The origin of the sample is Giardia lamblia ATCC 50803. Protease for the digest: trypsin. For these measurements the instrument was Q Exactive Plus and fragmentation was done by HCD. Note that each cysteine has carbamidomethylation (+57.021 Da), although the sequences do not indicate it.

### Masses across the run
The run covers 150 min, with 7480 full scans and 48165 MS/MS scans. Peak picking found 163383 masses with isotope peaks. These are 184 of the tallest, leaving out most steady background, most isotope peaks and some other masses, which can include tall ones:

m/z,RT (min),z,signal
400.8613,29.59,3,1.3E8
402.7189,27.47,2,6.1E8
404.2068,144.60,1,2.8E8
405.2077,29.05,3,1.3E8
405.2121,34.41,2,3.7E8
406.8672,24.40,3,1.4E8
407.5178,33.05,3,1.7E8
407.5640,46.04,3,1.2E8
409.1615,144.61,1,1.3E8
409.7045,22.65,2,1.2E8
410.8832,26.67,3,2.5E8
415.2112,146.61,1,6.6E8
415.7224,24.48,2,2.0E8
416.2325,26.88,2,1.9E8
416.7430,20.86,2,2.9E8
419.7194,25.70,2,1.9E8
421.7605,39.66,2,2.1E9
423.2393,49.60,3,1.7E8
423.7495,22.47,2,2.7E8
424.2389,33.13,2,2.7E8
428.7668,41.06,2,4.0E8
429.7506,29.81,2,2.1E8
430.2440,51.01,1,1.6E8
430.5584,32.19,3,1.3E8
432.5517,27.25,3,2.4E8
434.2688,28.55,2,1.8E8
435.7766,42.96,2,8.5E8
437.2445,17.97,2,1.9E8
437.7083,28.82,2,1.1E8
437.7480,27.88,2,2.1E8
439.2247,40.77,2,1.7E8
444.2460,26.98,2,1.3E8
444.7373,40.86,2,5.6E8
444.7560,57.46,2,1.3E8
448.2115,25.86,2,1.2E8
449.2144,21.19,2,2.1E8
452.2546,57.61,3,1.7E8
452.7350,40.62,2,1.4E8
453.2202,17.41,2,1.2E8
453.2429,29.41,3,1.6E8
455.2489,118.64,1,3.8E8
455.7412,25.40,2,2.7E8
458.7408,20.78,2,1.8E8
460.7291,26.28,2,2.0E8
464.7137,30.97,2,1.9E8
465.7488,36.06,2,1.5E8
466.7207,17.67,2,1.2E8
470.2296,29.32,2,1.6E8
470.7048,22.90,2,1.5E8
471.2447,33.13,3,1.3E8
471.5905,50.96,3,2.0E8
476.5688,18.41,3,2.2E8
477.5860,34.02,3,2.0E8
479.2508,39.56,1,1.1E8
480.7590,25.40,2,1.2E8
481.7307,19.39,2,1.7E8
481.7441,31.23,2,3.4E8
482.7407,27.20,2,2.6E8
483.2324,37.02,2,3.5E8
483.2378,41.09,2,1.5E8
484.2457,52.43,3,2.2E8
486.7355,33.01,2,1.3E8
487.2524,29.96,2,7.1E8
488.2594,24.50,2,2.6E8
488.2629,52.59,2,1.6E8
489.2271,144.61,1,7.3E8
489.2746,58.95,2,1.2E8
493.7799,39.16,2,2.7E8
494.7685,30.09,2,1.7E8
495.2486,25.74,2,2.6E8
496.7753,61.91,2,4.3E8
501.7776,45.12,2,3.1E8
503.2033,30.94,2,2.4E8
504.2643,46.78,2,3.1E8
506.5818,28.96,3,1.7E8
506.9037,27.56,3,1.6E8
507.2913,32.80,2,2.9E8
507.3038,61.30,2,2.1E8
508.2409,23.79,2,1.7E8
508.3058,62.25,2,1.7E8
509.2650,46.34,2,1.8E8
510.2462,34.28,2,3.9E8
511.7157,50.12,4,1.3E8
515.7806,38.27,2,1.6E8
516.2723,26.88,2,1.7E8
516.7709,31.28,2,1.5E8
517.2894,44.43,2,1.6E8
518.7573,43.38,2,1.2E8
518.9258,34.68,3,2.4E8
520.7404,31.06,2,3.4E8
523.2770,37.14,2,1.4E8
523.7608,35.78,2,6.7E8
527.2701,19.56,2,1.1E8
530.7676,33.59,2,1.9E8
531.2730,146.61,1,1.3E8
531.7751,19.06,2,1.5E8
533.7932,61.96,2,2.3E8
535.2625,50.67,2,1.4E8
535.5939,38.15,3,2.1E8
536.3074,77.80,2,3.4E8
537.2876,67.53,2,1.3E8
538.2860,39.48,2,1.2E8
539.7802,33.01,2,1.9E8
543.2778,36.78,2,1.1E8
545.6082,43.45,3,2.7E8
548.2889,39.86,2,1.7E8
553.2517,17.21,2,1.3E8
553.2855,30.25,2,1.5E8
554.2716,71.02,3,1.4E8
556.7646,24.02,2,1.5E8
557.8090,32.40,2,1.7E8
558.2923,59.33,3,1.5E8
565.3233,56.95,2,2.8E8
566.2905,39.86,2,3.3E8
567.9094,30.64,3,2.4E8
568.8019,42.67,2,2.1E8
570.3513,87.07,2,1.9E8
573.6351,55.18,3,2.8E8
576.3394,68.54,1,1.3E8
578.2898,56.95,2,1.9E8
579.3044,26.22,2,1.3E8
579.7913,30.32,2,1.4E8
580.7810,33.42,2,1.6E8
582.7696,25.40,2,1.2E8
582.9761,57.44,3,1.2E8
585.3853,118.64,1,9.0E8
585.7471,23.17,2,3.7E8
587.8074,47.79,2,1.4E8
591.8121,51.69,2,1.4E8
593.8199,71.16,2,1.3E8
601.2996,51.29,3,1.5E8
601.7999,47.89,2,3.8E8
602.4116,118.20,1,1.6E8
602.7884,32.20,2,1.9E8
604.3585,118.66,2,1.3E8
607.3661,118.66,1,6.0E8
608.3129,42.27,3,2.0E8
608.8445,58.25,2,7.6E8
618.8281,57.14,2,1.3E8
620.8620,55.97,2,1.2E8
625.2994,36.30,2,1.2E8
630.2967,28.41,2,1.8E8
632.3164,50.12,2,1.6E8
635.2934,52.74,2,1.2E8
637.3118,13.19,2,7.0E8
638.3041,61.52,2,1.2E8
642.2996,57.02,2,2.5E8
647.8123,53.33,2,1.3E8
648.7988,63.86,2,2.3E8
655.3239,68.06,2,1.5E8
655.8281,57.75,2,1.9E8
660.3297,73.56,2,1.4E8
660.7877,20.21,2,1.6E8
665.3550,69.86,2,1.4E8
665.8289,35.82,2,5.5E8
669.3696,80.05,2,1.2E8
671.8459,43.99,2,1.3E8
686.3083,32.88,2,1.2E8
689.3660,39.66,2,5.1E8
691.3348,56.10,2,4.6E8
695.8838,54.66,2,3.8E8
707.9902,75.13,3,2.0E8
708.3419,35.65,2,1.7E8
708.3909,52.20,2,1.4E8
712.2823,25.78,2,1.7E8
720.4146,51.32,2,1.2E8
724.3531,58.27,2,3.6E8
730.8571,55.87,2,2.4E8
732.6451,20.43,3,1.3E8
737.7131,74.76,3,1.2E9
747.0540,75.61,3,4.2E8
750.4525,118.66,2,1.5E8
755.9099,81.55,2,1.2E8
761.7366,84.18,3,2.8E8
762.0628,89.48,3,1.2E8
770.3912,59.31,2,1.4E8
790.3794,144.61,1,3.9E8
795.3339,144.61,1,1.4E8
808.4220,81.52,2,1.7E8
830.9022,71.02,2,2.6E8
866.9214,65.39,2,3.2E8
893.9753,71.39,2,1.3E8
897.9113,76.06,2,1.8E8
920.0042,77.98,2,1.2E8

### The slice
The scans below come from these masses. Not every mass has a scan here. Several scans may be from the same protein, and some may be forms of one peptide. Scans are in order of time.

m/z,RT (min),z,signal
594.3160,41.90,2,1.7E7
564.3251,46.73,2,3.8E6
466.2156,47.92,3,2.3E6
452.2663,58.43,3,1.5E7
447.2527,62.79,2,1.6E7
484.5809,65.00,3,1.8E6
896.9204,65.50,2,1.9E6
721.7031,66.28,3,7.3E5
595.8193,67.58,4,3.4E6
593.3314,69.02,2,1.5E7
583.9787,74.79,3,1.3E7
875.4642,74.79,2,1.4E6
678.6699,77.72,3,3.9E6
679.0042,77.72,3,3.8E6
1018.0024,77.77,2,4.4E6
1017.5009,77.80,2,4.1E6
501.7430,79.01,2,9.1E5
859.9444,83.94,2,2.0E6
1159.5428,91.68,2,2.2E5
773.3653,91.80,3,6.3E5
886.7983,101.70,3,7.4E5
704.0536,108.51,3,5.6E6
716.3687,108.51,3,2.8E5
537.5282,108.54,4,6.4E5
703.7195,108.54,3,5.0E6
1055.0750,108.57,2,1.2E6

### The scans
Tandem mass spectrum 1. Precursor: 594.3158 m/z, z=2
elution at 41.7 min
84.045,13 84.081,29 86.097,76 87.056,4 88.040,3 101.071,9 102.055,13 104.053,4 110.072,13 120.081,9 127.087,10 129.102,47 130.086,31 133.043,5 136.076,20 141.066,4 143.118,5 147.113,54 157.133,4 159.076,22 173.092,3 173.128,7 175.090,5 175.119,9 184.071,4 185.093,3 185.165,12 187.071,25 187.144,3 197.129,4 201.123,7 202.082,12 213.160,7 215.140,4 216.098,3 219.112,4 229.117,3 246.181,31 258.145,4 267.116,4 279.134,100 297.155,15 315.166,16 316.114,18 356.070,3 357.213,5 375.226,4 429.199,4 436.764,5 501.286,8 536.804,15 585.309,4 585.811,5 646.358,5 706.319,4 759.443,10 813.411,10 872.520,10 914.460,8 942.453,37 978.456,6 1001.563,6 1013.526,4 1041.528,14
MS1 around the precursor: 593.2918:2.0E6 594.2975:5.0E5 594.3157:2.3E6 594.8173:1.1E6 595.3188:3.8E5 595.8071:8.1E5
Peak annotations:
immonium E-H2O 84.045
immonium K-NH3 84.081
immonium L/I 86.097
a1 88.040
immonium E 102.055
y1-H2O 129.102
y1-NH3 130.086
y1 147.113
a2 159.076
b2 187.071
int EV-CO 201.123
int EV 229.117
y2 246.181
y5-NH3(2+) 315.166
b3 316.114
y3-H2O 357.213
y3 375.226
b4 429.199
y7(2+) 436.764
y8(2+) 501.286
y9(2+) 536.804
precursor-H2O(2+) 585.309
precursor-H2O(2+) M+1 585.811
y5 646.358
y6 759.443
b7 813.411
y7 872.520
a8 914.460
b8 942.453
y8 1001.563
a9 1013.526
b9 1041.528
Ranked matches: {"DAELLRDEVK": 0.99}
Protein: Ankyrin repeat protein 1 (GL50803_0017551, A8BPT2)

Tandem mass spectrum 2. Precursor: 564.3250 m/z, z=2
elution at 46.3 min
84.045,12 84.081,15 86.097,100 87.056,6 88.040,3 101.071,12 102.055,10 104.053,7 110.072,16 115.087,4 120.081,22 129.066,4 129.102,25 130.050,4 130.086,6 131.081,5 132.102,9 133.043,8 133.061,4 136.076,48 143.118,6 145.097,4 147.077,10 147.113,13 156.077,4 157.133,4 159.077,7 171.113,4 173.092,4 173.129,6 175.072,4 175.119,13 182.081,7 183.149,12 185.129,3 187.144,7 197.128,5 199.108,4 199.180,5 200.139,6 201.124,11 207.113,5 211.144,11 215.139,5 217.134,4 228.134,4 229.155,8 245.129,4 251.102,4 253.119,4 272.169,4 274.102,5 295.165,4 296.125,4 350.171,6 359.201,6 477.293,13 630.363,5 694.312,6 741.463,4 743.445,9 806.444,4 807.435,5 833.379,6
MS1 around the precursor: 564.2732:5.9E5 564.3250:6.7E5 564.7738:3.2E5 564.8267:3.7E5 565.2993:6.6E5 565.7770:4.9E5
Peak annotations:
immonium Q-NH3 84.045
immonium K-NH3 84.081
immonium L/I 86.097
immonium N 87.056
immonium Q 101.071
y1-H2O 129.102
y1-NH3 130.086
a2 147.077
y1 147.113
b2 175.072
y8(2+) 477.293
y5 630.363
y6 743.445
Ranked matches: {"SSPLINQLQK": 0.90}
Protein: Ankyrin repeat protein 1 (GL50803_0017551, A8BPT2)

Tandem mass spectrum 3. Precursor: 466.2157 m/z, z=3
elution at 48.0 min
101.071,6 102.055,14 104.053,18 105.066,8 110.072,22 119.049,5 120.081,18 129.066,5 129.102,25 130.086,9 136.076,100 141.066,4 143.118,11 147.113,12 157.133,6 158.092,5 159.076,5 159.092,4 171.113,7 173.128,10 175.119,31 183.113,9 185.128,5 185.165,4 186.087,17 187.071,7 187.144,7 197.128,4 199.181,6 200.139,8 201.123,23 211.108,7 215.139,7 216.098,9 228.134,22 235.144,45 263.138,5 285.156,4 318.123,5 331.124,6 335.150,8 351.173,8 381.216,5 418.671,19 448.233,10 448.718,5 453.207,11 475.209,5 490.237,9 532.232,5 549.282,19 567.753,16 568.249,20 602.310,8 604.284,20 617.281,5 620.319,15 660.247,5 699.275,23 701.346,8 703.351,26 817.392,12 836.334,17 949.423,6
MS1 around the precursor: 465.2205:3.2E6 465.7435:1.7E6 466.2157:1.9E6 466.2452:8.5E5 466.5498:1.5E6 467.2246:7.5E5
Peak annotations:
immonium M 104.053
immonium H 110.072
immonium Y 136.076
int VA-CO 143.118
y1-NH3 158.092
int VA 171.113
y1 175.119
int AN 186.087
a2 235.144
b2 263.138
int VAN 285.156
y6(2+) 418.671
y3 453.207
y7(2+) 475.209
y8(2+) 532.232
y9(2+) 567.753
y10(2+) 617.281
y5 699.275
y6 836.334
y7 949.423
Ranked matches: {"YVANLHMDYDR": 0.99}
Protein: Ankyrin repeat protein 1 (GL50803_0017551, A8BPT2)
Probable second peptide in the scan: LNVNWER, charge 2, m/z 465.74; its peaks: b2 228.134, y3 490.237, y4 604.284, y5 703.351, y6 817.392

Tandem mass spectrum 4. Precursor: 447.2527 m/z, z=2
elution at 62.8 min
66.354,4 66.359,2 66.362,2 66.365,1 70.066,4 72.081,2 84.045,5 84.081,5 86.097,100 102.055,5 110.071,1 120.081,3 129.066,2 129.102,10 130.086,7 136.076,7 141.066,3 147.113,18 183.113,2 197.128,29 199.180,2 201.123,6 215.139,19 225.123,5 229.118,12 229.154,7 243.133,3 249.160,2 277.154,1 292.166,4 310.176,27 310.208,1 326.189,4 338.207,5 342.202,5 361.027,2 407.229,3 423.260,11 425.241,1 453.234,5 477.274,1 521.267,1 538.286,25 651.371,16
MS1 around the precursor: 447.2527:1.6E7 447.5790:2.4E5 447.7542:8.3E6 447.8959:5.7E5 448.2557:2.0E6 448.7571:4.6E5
Peak annotations:
immonium E-H2O 84.045
immonium K-NH3 84.081
immonium L/I 86.097
a1 102.055
y1-H2O 129.102
y1-NH3 130.086
immonium Y 136.076
y1 147.113
int LD-CO 201.123
a2 215.139
b2-H2O 225.123
int LD 229.118
b2 243.133
int IY-CO 249.160
int IY 277.154
y2-H2O 292.166
y2 310.176
y5(2+) 326.189
b3-H2O 338.207
int LLD 342.202
y3 423.260
b4-H2O 453.234
y4 538.286
y5 651.371
Ranked matches: {"ELLDIYK": 0.99}
Protein: Ankyrin repeat protein 1 (GL50803_0017551, A8BPT2)

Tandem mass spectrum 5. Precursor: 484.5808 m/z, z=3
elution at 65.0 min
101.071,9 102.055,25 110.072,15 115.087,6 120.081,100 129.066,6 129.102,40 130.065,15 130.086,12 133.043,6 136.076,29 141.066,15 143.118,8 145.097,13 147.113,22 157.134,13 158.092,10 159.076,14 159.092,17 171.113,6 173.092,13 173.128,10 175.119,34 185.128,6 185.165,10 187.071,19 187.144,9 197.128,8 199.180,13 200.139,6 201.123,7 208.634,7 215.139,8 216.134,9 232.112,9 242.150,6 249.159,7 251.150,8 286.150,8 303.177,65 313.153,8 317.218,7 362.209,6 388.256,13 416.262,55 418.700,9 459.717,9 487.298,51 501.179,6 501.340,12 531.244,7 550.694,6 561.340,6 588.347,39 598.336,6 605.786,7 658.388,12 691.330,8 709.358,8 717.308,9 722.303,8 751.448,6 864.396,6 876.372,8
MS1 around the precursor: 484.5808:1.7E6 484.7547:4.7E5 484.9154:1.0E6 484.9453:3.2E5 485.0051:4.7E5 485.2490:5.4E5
Peak annotations:
int GA-CO 101.071
immonium E 102.055
immonium F 120.081
int GA 129.066
int IG-CO 143.118
int TA-CO 145.097
int AI-CO 157.134
y1-NH3 158.092
a2 159.076
immonium W 159.092
int IG 171.113
int TA 173.092
y1 175.119
int AI 185.128
b2 187.071
y4(2+) 208.634
int SK 216.134
int AIG 242.150
y3-NH3 286.150
y3 303.177
y4 416.262
y5 487.298
b5 531.244
y6 588.347
b7 864.396
Ranked matches: {"ADSKEWFTAIGAR": 0.99}
Protein: Ankyrin repeat protein 1 (GL50803_0017551, A8BPT2)

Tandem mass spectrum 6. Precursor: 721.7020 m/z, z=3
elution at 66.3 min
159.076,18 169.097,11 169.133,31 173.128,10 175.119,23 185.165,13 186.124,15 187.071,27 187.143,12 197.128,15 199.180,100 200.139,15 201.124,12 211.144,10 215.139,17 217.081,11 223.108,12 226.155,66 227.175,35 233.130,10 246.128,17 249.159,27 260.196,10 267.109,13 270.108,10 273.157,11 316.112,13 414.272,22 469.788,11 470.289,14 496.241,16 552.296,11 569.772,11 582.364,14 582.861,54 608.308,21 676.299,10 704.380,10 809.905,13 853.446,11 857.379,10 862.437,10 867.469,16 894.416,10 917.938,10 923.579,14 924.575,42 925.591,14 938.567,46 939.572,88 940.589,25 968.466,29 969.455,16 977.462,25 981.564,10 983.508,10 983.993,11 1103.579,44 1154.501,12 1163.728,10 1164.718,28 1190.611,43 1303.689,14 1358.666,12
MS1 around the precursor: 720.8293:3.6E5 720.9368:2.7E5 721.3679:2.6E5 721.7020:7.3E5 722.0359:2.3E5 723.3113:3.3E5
Peak annotations:
a2 199.180
b2 227.175
int EGE 316.112
y9(2+) 552.296
y14(2+) 809.905
y16(2+) 917.938
y17(2+) 968.466
y9 1103.579
y10 1190.611
y11 1303.689
Ranked matches: {"LITSEGEEISPEQLTEMKK at M+1": 0.90}
Protein: Ankyrin repeat protein 1 (GL50803_0017551, A8BPT2)

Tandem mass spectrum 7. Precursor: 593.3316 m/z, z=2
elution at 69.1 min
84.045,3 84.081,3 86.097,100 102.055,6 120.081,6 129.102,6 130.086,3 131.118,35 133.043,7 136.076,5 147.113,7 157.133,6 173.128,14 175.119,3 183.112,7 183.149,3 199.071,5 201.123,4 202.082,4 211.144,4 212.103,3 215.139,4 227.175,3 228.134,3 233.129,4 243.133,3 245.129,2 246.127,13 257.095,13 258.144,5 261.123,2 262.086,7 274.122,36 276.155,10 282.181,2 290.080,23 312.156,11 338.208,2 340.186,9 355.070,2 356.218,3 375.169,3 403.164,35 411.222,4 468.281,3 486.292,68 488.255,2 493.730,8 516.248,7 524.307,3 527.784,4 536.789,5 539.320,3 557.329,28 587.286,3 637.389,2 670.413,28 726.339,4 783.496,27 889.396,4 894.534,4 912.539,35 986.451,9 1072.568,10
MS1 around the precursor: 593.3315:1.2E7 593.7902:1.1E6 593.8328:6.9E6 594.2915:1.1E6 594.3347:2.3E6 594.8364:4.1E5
Peak annotations:
immonium E-H2O 84.045
immonium K-NH3 84.081
immonium L/I 86.097
immonium E 102.055
y1-H2O 129.102
y1-NH3 130.086
immonium C(cam) 133.043
y1 147.113
int PL-CO 183.149
int PL 211.144
int EI-CO 215.139
int IL 227.175
int EI 243.133
a2 246.127
y2-H2O 258.144
int CE-CO 262.086
b2 274.122
y2 276.155
int LAP 282.181
int CE 290.080
int EIL-H2O 338.208
int PLE 340.186
int EIL 356.218
a3 375.169
b3 403.164
int APLE 411.222
y4-H2O 468.281
y4 486.292
a4 488.255
b4 516.248
y9-H2O(2+) 527.784
y9(2+) 536.789
y5-H2O 539.320
y5 557.329
y6 670.413
y7 783.496
y8-H2O 894.534
y8 912.539
y9 1072.568
Ranked matches: {"ICEILAPLEK": 0.99}
Protein: Ankyrin repeat protein 1 (GL50803_0017551, A8BPT2)

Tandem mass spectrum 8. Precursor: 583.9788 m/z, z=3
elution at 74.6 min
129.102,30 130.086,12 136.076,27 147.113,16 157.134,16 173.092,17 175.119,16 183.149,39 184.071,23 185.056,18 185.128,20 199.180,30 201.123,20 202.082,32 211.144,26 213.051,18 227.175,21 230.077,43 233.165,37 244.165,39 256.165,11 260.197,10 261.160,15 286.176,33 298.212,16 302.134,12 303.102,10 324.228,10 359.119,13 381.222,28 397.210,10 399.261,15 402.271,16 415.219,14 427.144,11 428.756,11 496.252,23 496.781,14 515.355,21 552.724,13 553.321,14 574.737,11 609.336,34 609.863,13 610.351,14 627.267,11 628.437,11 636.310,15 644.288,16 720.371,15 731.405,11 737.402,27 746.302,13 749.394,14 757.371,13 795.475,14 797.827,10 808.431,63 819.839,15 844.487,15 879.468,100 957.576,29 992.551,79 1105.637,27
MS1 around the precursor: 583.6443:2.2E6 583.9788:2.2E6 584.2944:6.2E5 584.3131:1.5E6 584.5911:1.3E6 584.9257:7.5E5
Peak annotations:
y1-H2O 129.102
y1-NH3 130.086
y1 147.113
int AL-CO 157.134
int TA 173.092
int AL 185.128
int LI-CO 199.180
a2 202.082
b2-NH3 213.051
int LI 227.175
b2 230.077
y2 244.165
int IAA 256.165
int TAL 286.176
int ALI 298.212
int ETA 302.134
b3 359.119
y3 381.222
int TALI 399.261
int ETAL 415.219
y4 496.252
y9(2+) 496.781
y10(2+) 553.321
y5 609.336
y11(2+) 609.863
b6-NH3 627.267
b6 644.288
y6-NH3 720.371
b7 757.371
y7 808.431
y8 879.468
y9 992.551
y10 1105.637
Ranked matches: {"NDETALIIAAQLDHPK at M+1": 0.99}
Protein: Ankyrin repeat protein 1 (GL50803_0017551, A8BPT2)

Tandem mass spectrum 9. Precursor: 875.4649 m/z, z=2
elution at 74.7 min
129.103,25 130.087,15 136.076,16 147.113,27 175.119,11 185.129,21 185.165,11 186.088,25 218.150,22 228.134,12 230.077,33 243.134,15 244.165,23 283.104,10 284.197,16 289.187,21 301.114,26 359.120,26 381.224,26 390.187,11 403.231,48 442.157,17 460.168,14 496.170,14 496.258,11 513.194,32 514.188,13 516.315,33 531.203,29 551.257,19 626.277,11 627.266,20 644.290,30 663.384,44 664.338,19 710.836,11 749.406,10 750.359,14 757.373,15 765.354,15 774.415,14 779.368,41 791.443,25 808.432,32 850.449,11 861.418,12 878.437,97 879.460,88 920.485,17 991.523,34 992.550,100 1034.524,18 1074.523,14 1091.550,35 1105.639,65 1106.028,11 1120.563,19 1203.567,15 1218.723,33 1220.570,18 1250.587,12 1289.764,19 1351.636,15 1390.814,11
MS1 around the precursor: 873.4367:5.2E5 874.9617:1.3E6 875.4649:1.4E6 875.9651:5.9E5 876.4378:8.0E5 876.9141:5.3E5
Peak annotations:
y1-H2O 129.103
y1-NH3 130.087
y1 147.113
int AL 185.129
b2 230.077
y2 244.165
b3 359.120
y3 381.224
b4-H2O 442.157
b4 460.168
b5-H2O 513.194
b5 531.203
b6-H2O 626.277
b6-NH3 627.266
b6 644.290
b7 757.373
y7 808.432
y8 879.460
y9 992.550
y10 1105.639
y11 1218.723
y12 1289.764
y13 1390.814
Ranked matches: {"NDETALIIAAQLDHPK at M+1": 0.99}
Protein: Ankyrin repeat protein 1 (GL50803_0017551, A8BPT2)

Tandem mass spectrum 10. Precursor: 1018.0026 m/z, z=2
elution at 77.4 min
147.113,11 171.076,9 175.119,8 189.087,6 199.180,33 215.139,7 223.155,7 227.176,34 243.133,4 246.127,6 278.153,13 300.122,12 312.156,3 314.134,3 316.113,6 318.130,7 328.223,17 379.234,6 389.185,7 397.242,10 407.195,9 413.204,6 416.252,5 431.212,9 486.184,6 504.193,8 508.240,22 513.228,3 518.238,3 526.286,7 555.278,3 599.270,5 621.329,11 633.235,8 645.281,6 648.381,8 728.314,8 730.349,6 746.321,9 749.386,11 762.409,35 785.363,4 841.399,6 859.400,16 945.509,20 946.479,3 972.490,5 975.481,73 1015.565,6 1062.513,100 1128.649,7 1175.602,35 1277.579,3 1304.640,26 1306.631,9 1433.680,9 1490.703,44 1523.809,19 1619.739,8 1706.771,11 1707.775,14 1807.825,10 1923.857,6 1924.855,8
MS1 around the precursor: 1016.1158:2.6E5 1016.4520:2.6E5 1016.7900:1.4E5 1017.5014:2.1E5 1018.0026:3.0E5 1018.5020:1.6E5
Peak annotations:
y1 147.113
int TS-H2O 171.076
int TS 189.087
a2 199.180
int IT 215.139
b2 227.176
int EI 243.133
y2 278.153
int SPE 314.134
int EGE 316.113
int TSE 318.130
b3 328.223
y3-H2O 389.185
b4-H2O 397.242
y3 407.195
int ITSE 431.212
y4 508.240
b5-H2O 526.286
y5 621.329
y6 749.386
b8-H2O 841.399
b8 859.400
b9 972.490
y8 975.481
y9 1062.513
y10 1175.602
y11 1304.640
y12 1433.680
y13 1490.703
y14 1619.739
y15 1706.771
y15 M+1 1707.775
y16 1807.825
Ranked matches: {"LITSEGEEISPEQLTEMK at M+1": 0.99}
Protein: Ankyrin repeat protein 1 (GL50803_0017551, A8BPT2)

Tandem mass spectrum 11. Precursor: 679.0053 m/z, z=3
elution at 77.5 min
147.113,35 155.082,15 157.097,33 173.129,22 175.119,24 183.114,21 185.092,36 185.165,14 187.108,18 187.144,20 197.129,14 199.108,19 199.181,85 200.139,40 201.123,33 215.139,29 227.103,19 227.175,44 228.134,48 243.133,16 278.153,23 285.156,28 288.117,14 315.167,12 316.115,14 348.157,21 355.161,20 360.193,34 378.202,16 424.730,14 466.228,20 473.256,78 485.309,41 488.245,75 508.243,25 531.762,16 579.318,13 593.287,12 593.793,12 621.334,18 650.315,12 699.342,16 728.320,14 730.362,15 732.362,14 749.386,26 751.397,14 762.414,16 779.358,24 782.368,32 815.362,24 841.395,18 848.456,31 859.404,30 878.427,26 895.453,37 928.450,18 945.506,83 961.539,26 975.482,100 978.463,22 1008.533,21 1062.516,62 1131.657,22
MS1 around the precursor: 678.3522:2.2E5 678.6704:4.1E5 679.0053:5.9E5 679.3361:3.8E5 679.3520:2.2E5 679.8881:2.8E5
Peak annotations:
y1 147.113
a2 199.181
b2 227.175
y2 278.153
int EGE 316.115
int PEQ 355.161
y8(2+) 488.245
y4 508.243
y9(2+) 531.762
y5 621.334
b7 730.362
y6-NH3 732.362
y6 749.386
b8-H2O 841.395
b8 859.404
y7 878.427
y8 975.482
y9 1062.516
Ranked matches: {"LITSEGEEISPEQLTEMK at M+1": 0.99}
Protein: Ankyrin repeat protein 1 (GL50803_0017551, A8BPT2)

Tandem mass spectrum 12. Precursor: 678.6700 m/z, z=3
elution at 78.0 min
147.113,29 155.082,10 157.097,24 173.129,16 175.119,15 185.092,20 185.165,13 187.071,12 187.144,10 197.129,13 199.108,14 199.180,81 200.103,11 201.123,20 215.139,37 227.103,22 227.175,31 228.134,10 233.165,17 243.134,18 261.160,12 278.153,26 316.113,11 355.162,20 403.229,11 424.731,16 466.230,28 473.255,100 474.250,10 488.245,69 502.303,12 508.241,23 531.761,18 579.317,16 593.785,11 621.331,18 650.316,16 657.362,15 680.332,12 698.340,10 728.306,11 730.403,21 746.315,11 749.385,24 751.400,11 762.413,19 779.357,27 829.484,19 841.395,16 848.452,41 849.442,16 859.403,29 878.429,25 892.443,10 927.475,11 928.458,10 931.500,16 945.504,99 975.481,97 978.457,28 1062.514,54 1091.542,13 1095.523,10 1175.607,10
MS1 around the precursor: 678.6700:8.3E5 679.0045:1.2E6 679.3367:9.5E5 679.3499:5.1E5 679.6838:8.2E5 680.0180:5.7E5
Peak annotations:
y1 147.113
a2 199.180
b2 227.175
y2 278.153
int EGE 316.113
int PEQ 355.162
y8(2+) 488.245
y4 508.241
y9(2+) 531.761
y5 621.331
int PEQLTE 698.340
y6 749.385
b8-H2O 841.395
b8 859.403
y7 878.429
y8 975.481
y9 1062.514
y10 1175.607
Ranked matches: {"LITSEGEEISPEQLTEMK": 0.99}
Protein: Ankyrin repeat protein 1 (GL50803_0017551, A8BPT2)

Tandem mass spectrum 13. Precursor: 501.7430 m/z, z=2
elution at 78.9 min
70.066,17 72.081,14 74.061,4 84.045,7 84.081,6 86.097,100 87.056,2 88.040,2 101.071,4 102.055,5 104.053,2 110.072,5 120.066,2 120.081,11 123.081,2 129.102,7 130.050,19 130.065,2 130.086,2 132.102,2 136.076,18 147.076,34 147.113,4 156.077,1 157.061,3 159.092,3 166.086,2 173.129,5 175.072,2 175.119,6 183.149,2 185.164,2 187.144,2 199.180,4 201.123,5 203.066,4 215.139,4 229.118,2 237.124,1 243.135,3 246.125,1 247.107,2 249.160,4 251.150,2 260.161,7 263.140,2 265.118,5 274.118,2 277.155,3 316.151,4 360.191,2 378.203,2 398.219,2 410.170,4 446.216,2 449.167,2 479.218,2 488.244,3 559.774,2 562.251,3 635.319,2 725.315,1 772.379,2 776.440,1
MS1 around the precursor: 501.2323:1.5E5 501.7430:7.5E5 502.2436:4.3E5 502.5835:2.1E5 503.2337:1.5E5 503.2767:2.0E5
Peak annotations:
immonium T 74.061
immonium Q-NH3 84.045
immonium L/I 86.097
immonium D 88.040
immonium Q 101.071
y1-NH3 130.050
immonium Y 136.076
y1 147.076
a2 175.072
int DI-CO 201.123
b2 203.066
int DI 229.118
int YT-CO 237.124
y2-NH3 243.135
int YT-H2O 247.107
int IY-CO 249.160
y2 260.161
int YT 265.118
int IY 277.155
b3 316.151
int IYT-H2O 360.191
int IYT 378.203
b4 479.218
b5-H2O 562.251
b6-H2O 725.315
Ranked matches: {"SDIYTYLQ": 0.98}
Protein: Ankyrin repeat protein 1 (GL50803_0017551, A8BPT2)

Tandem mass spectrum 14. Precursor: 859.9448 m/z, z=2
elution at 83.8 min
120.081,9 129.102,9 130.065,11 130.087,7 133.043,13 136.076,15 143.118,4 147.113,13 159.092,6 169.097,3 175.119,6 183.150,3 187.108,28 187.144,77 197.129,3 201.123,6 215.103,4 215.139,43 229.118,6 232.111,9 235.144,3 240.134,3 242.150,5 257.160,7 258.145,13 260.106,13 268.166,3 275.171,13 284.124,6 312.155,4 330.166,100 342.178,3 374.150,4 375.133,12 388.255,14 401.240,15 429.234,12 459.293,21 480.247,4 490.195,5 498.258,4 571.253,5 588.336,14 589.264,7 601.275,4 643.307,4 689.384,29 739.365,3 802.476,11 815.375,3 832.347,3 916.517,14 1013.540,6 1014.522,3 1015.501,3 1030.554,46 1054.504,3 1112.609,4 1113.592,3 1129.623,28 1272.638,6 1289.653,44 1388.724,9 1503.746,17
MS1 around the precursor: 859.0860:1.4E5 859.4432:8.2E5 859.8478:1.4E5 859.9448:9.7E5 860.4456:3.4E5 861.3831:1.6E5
Peak annotations:
y1-H2O 129.102
y1-NH3 130.087
immonium C(cam) 133.043
y1 147.113
int DV-CO 187.108
a2 187.144
b2-H2O 197.129
int LD-CO 201.123
int DV 215.103
b2 215.139
int LD 229.118
int VC-CO 232.111
int LQ 242.150
y2-H2O 257.160
y2-NH3 258.145
int VC 260.106
y2 275.171
b3-H2O 312.155
b3 330.166
int NNL 342.178
int CVN 374.150
int DVC 375.133
y3 388.255
a4 401.240
b4 429.234
y4 459.293
b5-H2O 571.253
y5 588.336
b5 589.264
y6 689.384
y8 916.517
y9 1030.554
y10 1129.623
y11-NH3 1272.638
y11 1289.653
y12 1388.724
y13 1503.746
Ranked matches: {"TLDVCVNNLTEALQK at M+1": 0.99}
Protein: Ankyrin repeat protein 1 (GL50803_0017551, A8BPT2)

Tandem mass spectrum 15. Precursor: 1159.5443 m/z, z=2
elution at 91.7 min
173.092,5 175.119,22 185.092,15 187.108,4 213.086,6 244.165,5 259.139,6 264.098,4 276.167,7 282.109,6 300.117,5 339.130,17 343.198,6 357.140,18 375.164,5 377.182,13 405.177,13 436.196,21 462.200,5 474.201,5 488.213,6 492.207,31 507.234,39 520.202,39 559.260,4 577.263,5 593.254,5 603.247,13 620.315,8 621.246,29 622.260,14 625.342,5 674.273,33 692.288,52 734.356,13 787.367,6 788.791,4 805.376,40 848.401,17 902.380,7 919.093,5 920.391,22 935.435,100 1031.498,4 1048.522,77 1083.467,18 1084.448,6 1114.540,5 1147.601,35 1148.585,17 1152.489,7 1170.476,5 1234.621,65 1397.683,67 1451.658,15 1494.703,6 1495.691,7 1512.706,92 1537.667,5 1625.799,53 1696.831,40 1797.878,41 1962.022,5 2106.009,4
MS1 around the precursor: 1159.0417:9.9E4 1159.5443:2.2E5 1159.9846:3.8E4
Peak annotations:
int TA 173.092
y1 175.119
a2 185.092
int SV 187.108
b2 213.086
y2-NH3 259.139
y2 276.167
b3-H2O 282.109
b3 300.117
b4-H2O 339.130
b4 357.140
int PSGY 405.177
y3 436.196
a5 492.207
y4 507.234
b5 520.202
int PSGYTA 577.263
a6 593.254
b6-H2O 603.247
y5 620.315
b6 621.246
b7-H2O 674.273
b7 692.288
y6 734.356
b8-H2O 787.367
b8 805.376
y7 848.401
b9-H2O 902.380
b9 920.391
y8 935.435
y9-NH3 1031.498
y9 1048.522
b10 1083.467
y10 1147.601
b11-H2O 1152.489
y11 1234.621
y12 1397.683
b14-H2O 1451.658
y13-H2O 1494.703
y13-NH3 1495.691
y13 1512.706
y14 1625.799
y15 1696.831
y16 1797.878
Ranked matches: {"DPSGYTALDYSVISNNIACTR at M+1": 0.99}
Protein: Ankyrin repeat protein 1 (GL50803_0017551, A8BPT2)

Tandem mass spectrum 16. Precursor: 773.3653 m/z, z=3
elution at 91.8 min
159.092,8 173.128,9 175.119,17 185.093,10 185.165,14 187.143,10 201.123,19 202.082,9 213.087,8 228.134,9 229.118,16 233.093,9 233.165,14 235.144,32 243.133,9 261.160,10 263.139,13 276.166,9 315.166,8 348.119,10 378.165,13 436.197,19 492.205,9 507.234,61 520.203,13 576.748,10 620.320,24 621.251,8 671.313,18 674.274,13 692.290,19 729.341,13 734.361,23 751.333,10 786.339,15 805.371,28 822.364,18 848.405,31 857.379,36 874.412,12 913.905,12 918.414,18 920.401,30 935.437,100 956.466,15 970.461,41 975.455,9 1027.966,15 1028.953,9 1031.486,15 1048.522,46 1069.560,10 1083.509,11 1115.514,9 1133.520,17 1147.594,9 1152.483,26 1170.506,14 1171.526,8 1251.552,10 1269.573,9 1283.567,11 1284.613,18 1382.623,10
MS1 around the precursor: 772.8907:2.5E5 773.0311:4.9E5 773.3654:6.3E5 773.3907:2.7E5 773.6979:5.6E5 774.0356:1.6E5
Peak annotations:
int IS-CO 173.128
y1 175.119
a2 185.093
int IS 201.123
int SN 202.082
b2 213.087
int NI 228.134
int LD 229.118
y2 276.166
int ISN 315.166
y3 436.197
y4 507.234
b5 520.203
y5 620.320
b6 621.251
b7-H2O 674.274
b7 692.290
y6 734.361
b8 805.371
y7 848.405
y8-NH3 918.414
b9 920.401
y8 935.437
y9-NH3 1031.486
y9 1048.522
y10 1147.594
b11-H2O 1152.483
b11 1170.506
b12-H2O 1251.552
b12 1269.573
Ranked matches: {"DPSGYTALDYSVISNNIACTR at M+1": 0.99}
Protein: Ankyrin repeat protein 1 (GL50803_0017551, A8BPT2)

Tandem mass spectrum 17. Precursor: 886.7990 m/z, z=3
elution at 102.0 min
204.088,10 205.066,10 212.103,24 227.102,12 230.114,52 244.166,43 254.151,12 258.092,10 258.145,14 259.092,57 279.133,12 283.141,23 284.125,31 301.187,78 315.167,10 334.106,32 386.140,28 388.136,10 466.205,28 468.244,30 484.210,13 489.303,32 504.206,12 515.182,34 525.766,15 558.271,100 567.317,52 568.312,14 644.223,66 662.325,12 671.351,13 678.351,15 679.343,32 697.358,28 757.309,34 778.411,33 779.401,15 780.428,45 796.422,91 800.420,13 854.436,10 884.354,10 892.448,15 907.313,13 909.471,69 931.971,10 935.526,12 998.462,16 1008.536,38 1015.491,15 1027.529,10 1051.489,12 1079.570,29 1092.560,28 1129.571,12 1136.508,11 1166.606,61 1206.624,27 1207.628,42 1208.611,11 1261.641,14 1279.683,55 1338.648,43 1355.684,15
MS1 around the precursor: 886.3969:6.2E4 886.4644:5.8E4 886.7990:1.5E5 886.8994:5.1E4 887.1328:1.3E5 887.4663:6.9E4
Peak annotations:
b2-H2O 212.103
b2 230.114
y2-NH3 258.145
int QPG 283.141
int PGE 284.125
int PGELA 468.244
y4 489.303
int PGELAV 567.317
b7-H2O 679.343
b7 697.358
b8-H2O 778.411
b8-NH3 779.401
y6 780.428
b8 796.422
y7-NH3 892.448
y7 909.471
y8 1008.536
y9 1079.570
y10 1166.606
y11 1279.683
Ranked matches: {"TQPGELAVPNANSVLSAVEYQTIQK at M+1": 0.90}
Protein: Ankyrin repeat protein 1 (GL50803_0017551, A8BPT2)

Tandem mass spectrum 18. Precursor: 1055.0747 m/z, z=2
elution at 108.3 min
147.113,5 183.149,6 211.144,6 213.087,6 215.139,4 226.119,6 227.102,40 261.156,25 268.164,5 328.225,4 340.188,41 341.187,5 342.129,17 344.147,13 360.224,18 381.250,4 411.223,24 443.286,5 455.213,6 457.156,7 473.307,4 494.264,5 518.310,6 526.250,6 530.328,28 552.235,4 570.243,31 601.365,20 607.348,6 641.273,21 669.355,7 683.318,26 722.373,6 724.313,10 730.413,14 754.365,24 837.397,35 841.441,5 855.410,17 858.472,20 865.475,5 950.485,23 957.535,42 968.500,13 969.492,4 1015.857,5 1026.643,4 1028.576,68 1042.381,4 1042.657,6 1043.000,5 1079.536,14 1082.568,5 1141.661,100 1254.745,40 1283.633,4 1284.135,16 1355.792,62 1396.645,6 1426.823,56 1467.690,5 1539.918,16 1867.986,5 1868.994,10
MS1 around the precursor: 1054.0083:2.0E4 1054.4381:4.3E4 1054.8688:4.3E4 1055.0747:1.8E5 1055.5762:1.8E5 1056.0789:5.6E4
Peak annotations:
y1 147.113
int DP 213.087
int TI 215.139
int PE 227.102
y2 261.156
int TIL 328.225
int PEL 340.188
int DPE 342.129
b3 344.147
y3 360.224
int PELA 411.223
int DPEL 455.213
int DDPE 457.156
y4 473.307
y5 530.328
b5-H2O 552.235
b5 570.243
y6 601.365
b6 683.318
y7 730.413
b7 754.365
b8-H2O 837.397
y8-NH3 841.441
b8 855.410
y8 858.472
b9-H2O 950.485
y9 957.535
b9 968.500
y10 1028.576
y11 1141.661
y12 1254.745
y13 1355.792
y14 1426.823
y15 1539.918
Ranked matches: {"IDDPELATILAVQEAGLVNK": 0.99}
Protein: Ankyrin repeat protein 1 (GL50803_0017551, A8BPT2)

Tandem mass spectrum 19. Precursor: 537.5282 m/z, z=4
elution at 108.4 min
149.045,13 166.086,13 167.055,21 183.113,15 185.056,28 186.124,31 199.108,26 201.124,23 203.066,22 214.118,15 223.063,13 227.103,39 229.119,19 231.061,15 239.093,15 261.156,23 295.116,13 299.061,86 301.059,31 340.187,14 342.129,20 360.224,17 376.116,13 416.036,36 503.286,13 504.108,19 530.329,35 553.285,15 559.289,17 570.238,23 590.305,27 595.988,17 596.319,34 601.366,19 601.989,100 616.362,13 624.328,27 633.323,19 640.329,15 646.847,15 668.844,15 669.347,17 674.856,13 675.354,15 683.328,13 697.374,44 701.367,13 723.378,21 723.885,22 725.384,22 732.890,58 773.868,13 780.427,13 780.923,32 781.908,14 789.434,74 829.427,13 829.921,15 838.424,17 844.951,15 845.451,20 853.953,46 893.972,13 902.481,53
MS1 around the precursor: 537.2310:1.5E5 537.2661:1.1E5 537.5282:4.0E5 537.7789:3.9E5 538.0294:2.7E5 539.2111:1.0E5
Relative to scan 18, this peptide measures about 37.95 Da heavier. The peaks in common include that scan's b5, b6, y2, y3, y5 and y6.
Peak annotations:
a2 201.124
b2 229.119
y2 261.156
int PEL 340.187
int DPE 342.129
y3 360.224
y5 530.329
b5 570.238
y11(2+) 590.305
y6 601.366
y12(2+) 646.847
b6 683.328
y13(2+) 697.374
y14-H2O(2+) 723.885
y14(2+) 732.890
y15-H2O(2+) 780.427
y15-NH3(2+) 780.923
y15(2+) 789.434
y16-H2O(2+) 844.951
y16-H2O(2+) M+1 845.451
y16(2+) 853.953
y17-NH3(2+) 893.972
y17(2+) 902.481
Ranked matches: {"IDDPELATILAVQEAGLVNK with a calcium ion in place of two protons (+37.947 Da) (unlocalised)": 0.90}
Protein: Ankyrin repeat protein 1 (GL50803_0017551, A8BPT2)

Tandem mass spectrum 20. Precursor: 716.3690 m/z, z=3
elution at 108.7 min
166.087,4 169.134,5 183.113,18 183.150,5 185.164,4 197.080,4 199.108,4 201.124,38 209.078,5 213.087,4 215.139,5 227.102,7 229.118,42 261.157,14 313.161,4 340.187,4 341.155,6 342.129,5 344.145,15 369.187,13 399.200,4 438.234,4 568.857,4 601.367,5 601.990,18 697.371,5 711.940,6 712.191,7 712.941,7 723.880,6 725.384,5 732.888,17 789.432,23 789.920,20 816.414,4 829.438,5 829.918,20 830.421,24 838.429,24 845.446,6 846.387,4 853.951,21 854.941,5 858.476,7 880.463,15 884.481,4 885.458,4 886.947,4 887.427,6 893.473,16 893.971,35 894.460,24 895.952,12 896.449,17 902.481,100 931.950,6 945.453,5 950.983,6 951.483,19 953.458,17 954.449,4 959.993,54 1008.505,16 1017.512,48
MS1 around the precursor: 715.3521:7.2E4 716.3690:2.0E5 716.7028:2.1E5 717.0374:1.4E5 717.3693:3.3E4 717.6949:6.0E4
Same neutral mass and time as scan 19, whose b2, y2, y6, y13(2+), y14(2+), y15(2+), y16(2+) and y17(2+) recur. So it is probably the same peptide, although on its own this scan gives no match.
Peak annotations: -
Ranked matches: unassigned

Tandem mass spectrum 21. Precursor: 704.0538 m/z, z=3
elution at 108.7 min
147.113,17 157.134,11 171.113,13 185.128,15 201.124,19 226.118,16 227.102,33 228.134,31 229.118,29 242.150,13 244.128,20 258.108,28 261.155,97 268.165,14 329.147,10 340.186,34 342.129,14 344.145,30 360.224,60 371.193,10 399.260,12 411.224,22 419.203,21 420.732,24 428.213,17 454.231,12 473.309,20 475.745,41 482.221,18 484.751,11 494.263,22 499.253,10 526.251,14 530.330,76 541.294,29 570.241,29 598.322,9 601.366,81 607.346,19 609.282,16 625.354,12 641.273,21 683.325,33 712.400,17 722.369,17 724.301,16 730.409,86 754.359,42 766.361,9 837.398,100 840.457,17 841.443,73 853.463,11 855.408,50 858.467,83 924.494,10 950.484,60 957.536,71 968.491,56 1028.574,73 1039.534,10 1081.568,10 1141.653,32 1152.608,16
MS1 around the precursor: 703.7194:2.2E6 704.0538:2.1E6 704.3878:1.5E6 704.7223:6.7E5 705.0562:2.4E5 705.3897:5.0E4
Peak annotations:
y1 147.113
int LA-CO 157.134
int AV 171.113
int LA 185.128
a2 201.124
int PE 227.102
int VQ 228.134
b2 229.118
int AGL 242.150
y2-NH3 244.128
int QE 258.108
y2 261.155
int QEA 329.147
int PEL 340.186
int DPE 342.129
b3 344.145
y3 360.224
int EAGL 371.193
int LATI 399.260
int PELA 411.224
y8-H2O(2+) 420.732
int AVQE 428.213
y4 473.309
y5 530.330
b5 570.241
y6 601.366
int PELATI 625.354
b6 683.325
y7-H2O 712.400
y7 730.409
b7 754.359
b8-H2O 837.398
y8-H2O 840.457
y8-NH3 841.443
b8 855.408
y8 858.467
b9-H2O 950.484
y9 957.536
b9 968.491
y10 1028.574
b10 1081.568
y11 1141.653
b11 1152.608
Ranked matches: {"IDDPELATILAVQEAGLVNK at M+1": 0.99}
Protein: Ankyrin repeat protein 1 (GL50803_0017551, A8BPT2)

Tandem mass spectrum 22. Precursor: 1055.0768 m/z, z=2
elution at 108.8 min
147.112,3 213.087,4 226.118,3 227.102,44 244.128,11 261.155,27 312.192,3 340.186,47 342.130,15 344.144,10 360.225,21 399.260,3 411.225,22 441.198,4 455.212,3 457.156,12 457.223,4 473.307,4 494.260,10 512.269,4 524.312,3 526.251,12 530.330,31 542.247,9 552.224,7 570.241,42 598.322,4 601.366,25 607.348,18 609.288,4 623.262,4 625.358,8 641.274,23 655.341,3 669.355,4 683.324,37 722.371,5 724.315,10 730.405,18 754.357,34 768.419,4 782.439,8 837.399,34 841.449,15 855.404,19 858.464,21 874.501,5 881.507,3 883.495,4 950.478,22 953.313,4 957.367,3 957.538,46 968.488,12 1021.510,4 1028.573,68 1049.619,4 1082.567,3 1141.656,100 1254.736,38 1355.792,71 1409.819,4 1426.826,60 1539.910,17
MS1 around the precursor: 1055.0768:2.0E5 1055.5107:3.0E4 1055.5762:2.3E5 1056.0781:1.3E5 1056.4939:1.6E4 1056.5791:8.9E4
The same precursor as scan 18. Shared peaks include scan 18's y8, y9, y10, y11, y12, y13, y14 and y15.
Peak annotations:
y1 147.112
int DP 213.087
int PE 227.102
y2-NH3 244.128
y2 261.155
int PEL 340.186
int DPE 342.130
b3 344.144
y3 360.225
int LATI 399.260
int PELA 411.225
b4 441.198
int DPEL 455.212
int DDPE 457.156
y4 473.307
int PELAT 512.269
y5 530.330
a5 542.247
b5-H2O 552.224
b5 570.241
y6 601.366
int PELATI 625.358
b6 683.324
y7 730.405
b7 754.357
b8-H2O 837.399
y8-NH3 841.449
b8 855.404
y8 858.464
y17-H2O(2+) 874.501
y17(2+) 883.495
b9-H2O 950.478
y9 957.538
b9 968.488
y10 1028.573
y11 1141.656
y12 1254.736
y13 1355.792
y14 1426.826
y15 1539.910
Ranked matches: {"IDDPELATILAVQEAGLVNK": 0.99}
Protein: Ankyrin repeat protein 1 (GL50803_0017551, A8BPT2)

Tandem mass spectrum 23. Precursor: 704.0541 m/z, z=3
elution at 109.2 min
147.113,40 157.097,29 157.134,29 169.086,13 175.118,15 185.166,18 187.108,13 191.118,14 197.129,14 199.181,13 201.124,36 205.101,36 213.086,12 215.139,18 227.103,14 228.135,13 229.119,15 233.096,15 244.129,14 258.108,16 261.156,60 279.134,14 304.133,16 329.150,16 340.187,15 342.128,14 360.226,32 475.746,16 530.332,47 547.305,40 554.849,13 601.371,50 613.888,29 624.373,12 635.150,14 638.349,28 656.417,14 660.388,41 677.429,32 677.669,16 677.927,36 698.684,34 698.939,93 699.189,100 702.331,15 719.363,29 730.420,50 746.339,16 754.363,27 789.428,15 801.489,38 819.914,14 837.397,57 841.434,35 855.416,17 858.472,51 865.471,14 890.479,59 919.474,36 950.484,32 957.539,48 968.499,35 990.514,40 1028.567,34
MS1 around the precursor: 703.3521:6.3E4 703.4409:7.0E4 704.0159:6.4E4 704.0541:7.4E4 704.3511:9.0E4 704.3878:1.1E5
Peak annotations:
y1 147.113
a2 201.124
b2 229.119
y2-NH3 244.129
int EAG 258.108
y2 261.156
int PEL 340.187
y3 360.226
y5 530.332
y6 601.371
y7 730.420
b7 754.363
b8-H2O 837.397
y8-NH3 841.434
b8 855.416
y8 858.472
b9-H2O 950.484
y9 957.539
b9 968.499
y10 1028.567
Ranked matches: {"IDDPELATILAVQEAGLVNK at M+1": 0.99}
Protein: Ankyrin repeat protein 1 (GL50803_0017551, A8BPT2)

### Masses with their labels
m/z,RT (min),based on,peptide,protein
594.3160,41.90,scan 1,DAELLRDEVK,Ankyrin repeat protein 1 (A8BPT2)
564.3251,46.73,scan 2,SSPLINQLQK,Ankyrin repeat protein 1 (A8BPT2)
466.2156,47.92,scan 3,YVANLHMDYDR,Ankyrin repeat protein 1 (A8BPT2)
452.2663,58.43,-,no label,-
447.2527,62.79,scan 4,ELLDIYK,Ankyrin repeat protein 1 (A8BPT2)
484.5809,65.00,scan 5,ADSKEWFTAIGAR,Ankyrin repeat protein 1 (A8BPT2)
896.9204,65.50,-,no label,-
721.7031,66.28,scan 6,LITSEGEEISPEQLTEMKK at M+1,Ankyrin repeat protein 1 (A8BPT2)
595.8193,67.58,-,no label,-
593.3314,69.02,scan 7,ICEILAPLEK,Ankyrin repeat protein 1 (A8BPT2)
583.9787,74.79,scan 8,NDETALIIAAQLDHPK at M+1,Ankyrin repeat protein 1 (A8BPT2)
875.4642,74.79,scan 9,NDETALIIAAQLDHPK at M+1,Ankyrin repeat protein 1 (A8BPT2)
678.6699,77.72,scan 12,LITSEGEEISPEQLTEMK,Ankyrin repeat protein 1 (A8BPT2)
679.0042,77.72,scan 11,LITSEGEEISPEQLTEMK at M+1,Ankyrin repeat protein 1 (A8BPT2)
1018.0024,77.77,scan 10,LITSEGEEISPEQLTEMK at M+1,Ankyrin repeat protein 1 (A8BPT2)
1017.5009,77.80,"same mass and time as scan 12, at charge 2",LITSEGEEISPEQLTEMK,Ankyrin repeat protein 1 (A8BPT2)
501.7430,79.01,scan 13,SDIYTYLQ,Ankyrin repeat protein 1 (A8BPT2)
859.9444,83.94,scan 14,TLDVCVNNLTEALQK at M+1,Ankyrin repeat protein 1 (A8BPT2)
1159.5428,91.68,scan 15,DPSGYTALDYSVISNNIACTR at M+1,Ankyrin repeat protein 1 (A8BPT2)
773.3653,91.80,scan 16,DPSGYTALDYSVISNNIACTR at M+1,Ankyrin repeat protein 1 (A8BPT2)
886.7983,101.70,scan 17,TQPGELAVPNANSVLSAVEYQTIQK at M+1,Ankyrin repeat protein 1 (A8BPT2)
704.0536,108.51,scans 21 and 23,IDDPELATILAVQEAGLVNK at M+1,Ankyrin repeat protein 1 (A8BPT2)
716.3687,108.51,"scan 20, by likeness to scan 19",IDDPELATILAVQEAGLVNK + a calcium ion in place of two protons (+37.947 Da) (site open),Ankyrin repeat protein 1 (A8BPT2)
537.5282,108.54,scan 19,"IDDPELATILAVQEAGLVNK, carrying a calcium ion in place of two protons (+37.947 Da) at an undetermined site",Ankyrin repeat protein 1 (A8BPT2)
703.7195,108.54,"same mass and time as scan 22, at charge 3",IDDPELATILAVQEAGLVNK,Ankyrin repeat protein 1 (A8BPT2)
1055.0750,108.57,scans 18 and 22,IDDPELATILAVQEAGLVNK,Ankyrin repeat protein 1 (A8BPT2)

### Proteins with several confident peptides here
- Scans 1, 2, 3, 4, 5, 6, 7, 8, 9, 10, 11, 12, 13, 14, 15, 16, 17, 18, 19, 21, 22 and 23: 14 peptides of Ankyrin repeat protein 1 (GL50803_0017551, A8BPT2). These scans cover residues 4-16, 23-29, 46-91, 126-146, 172-179, 316-340, 359-379, 421-439, 443-452 and 460-474 of its 1074 residues.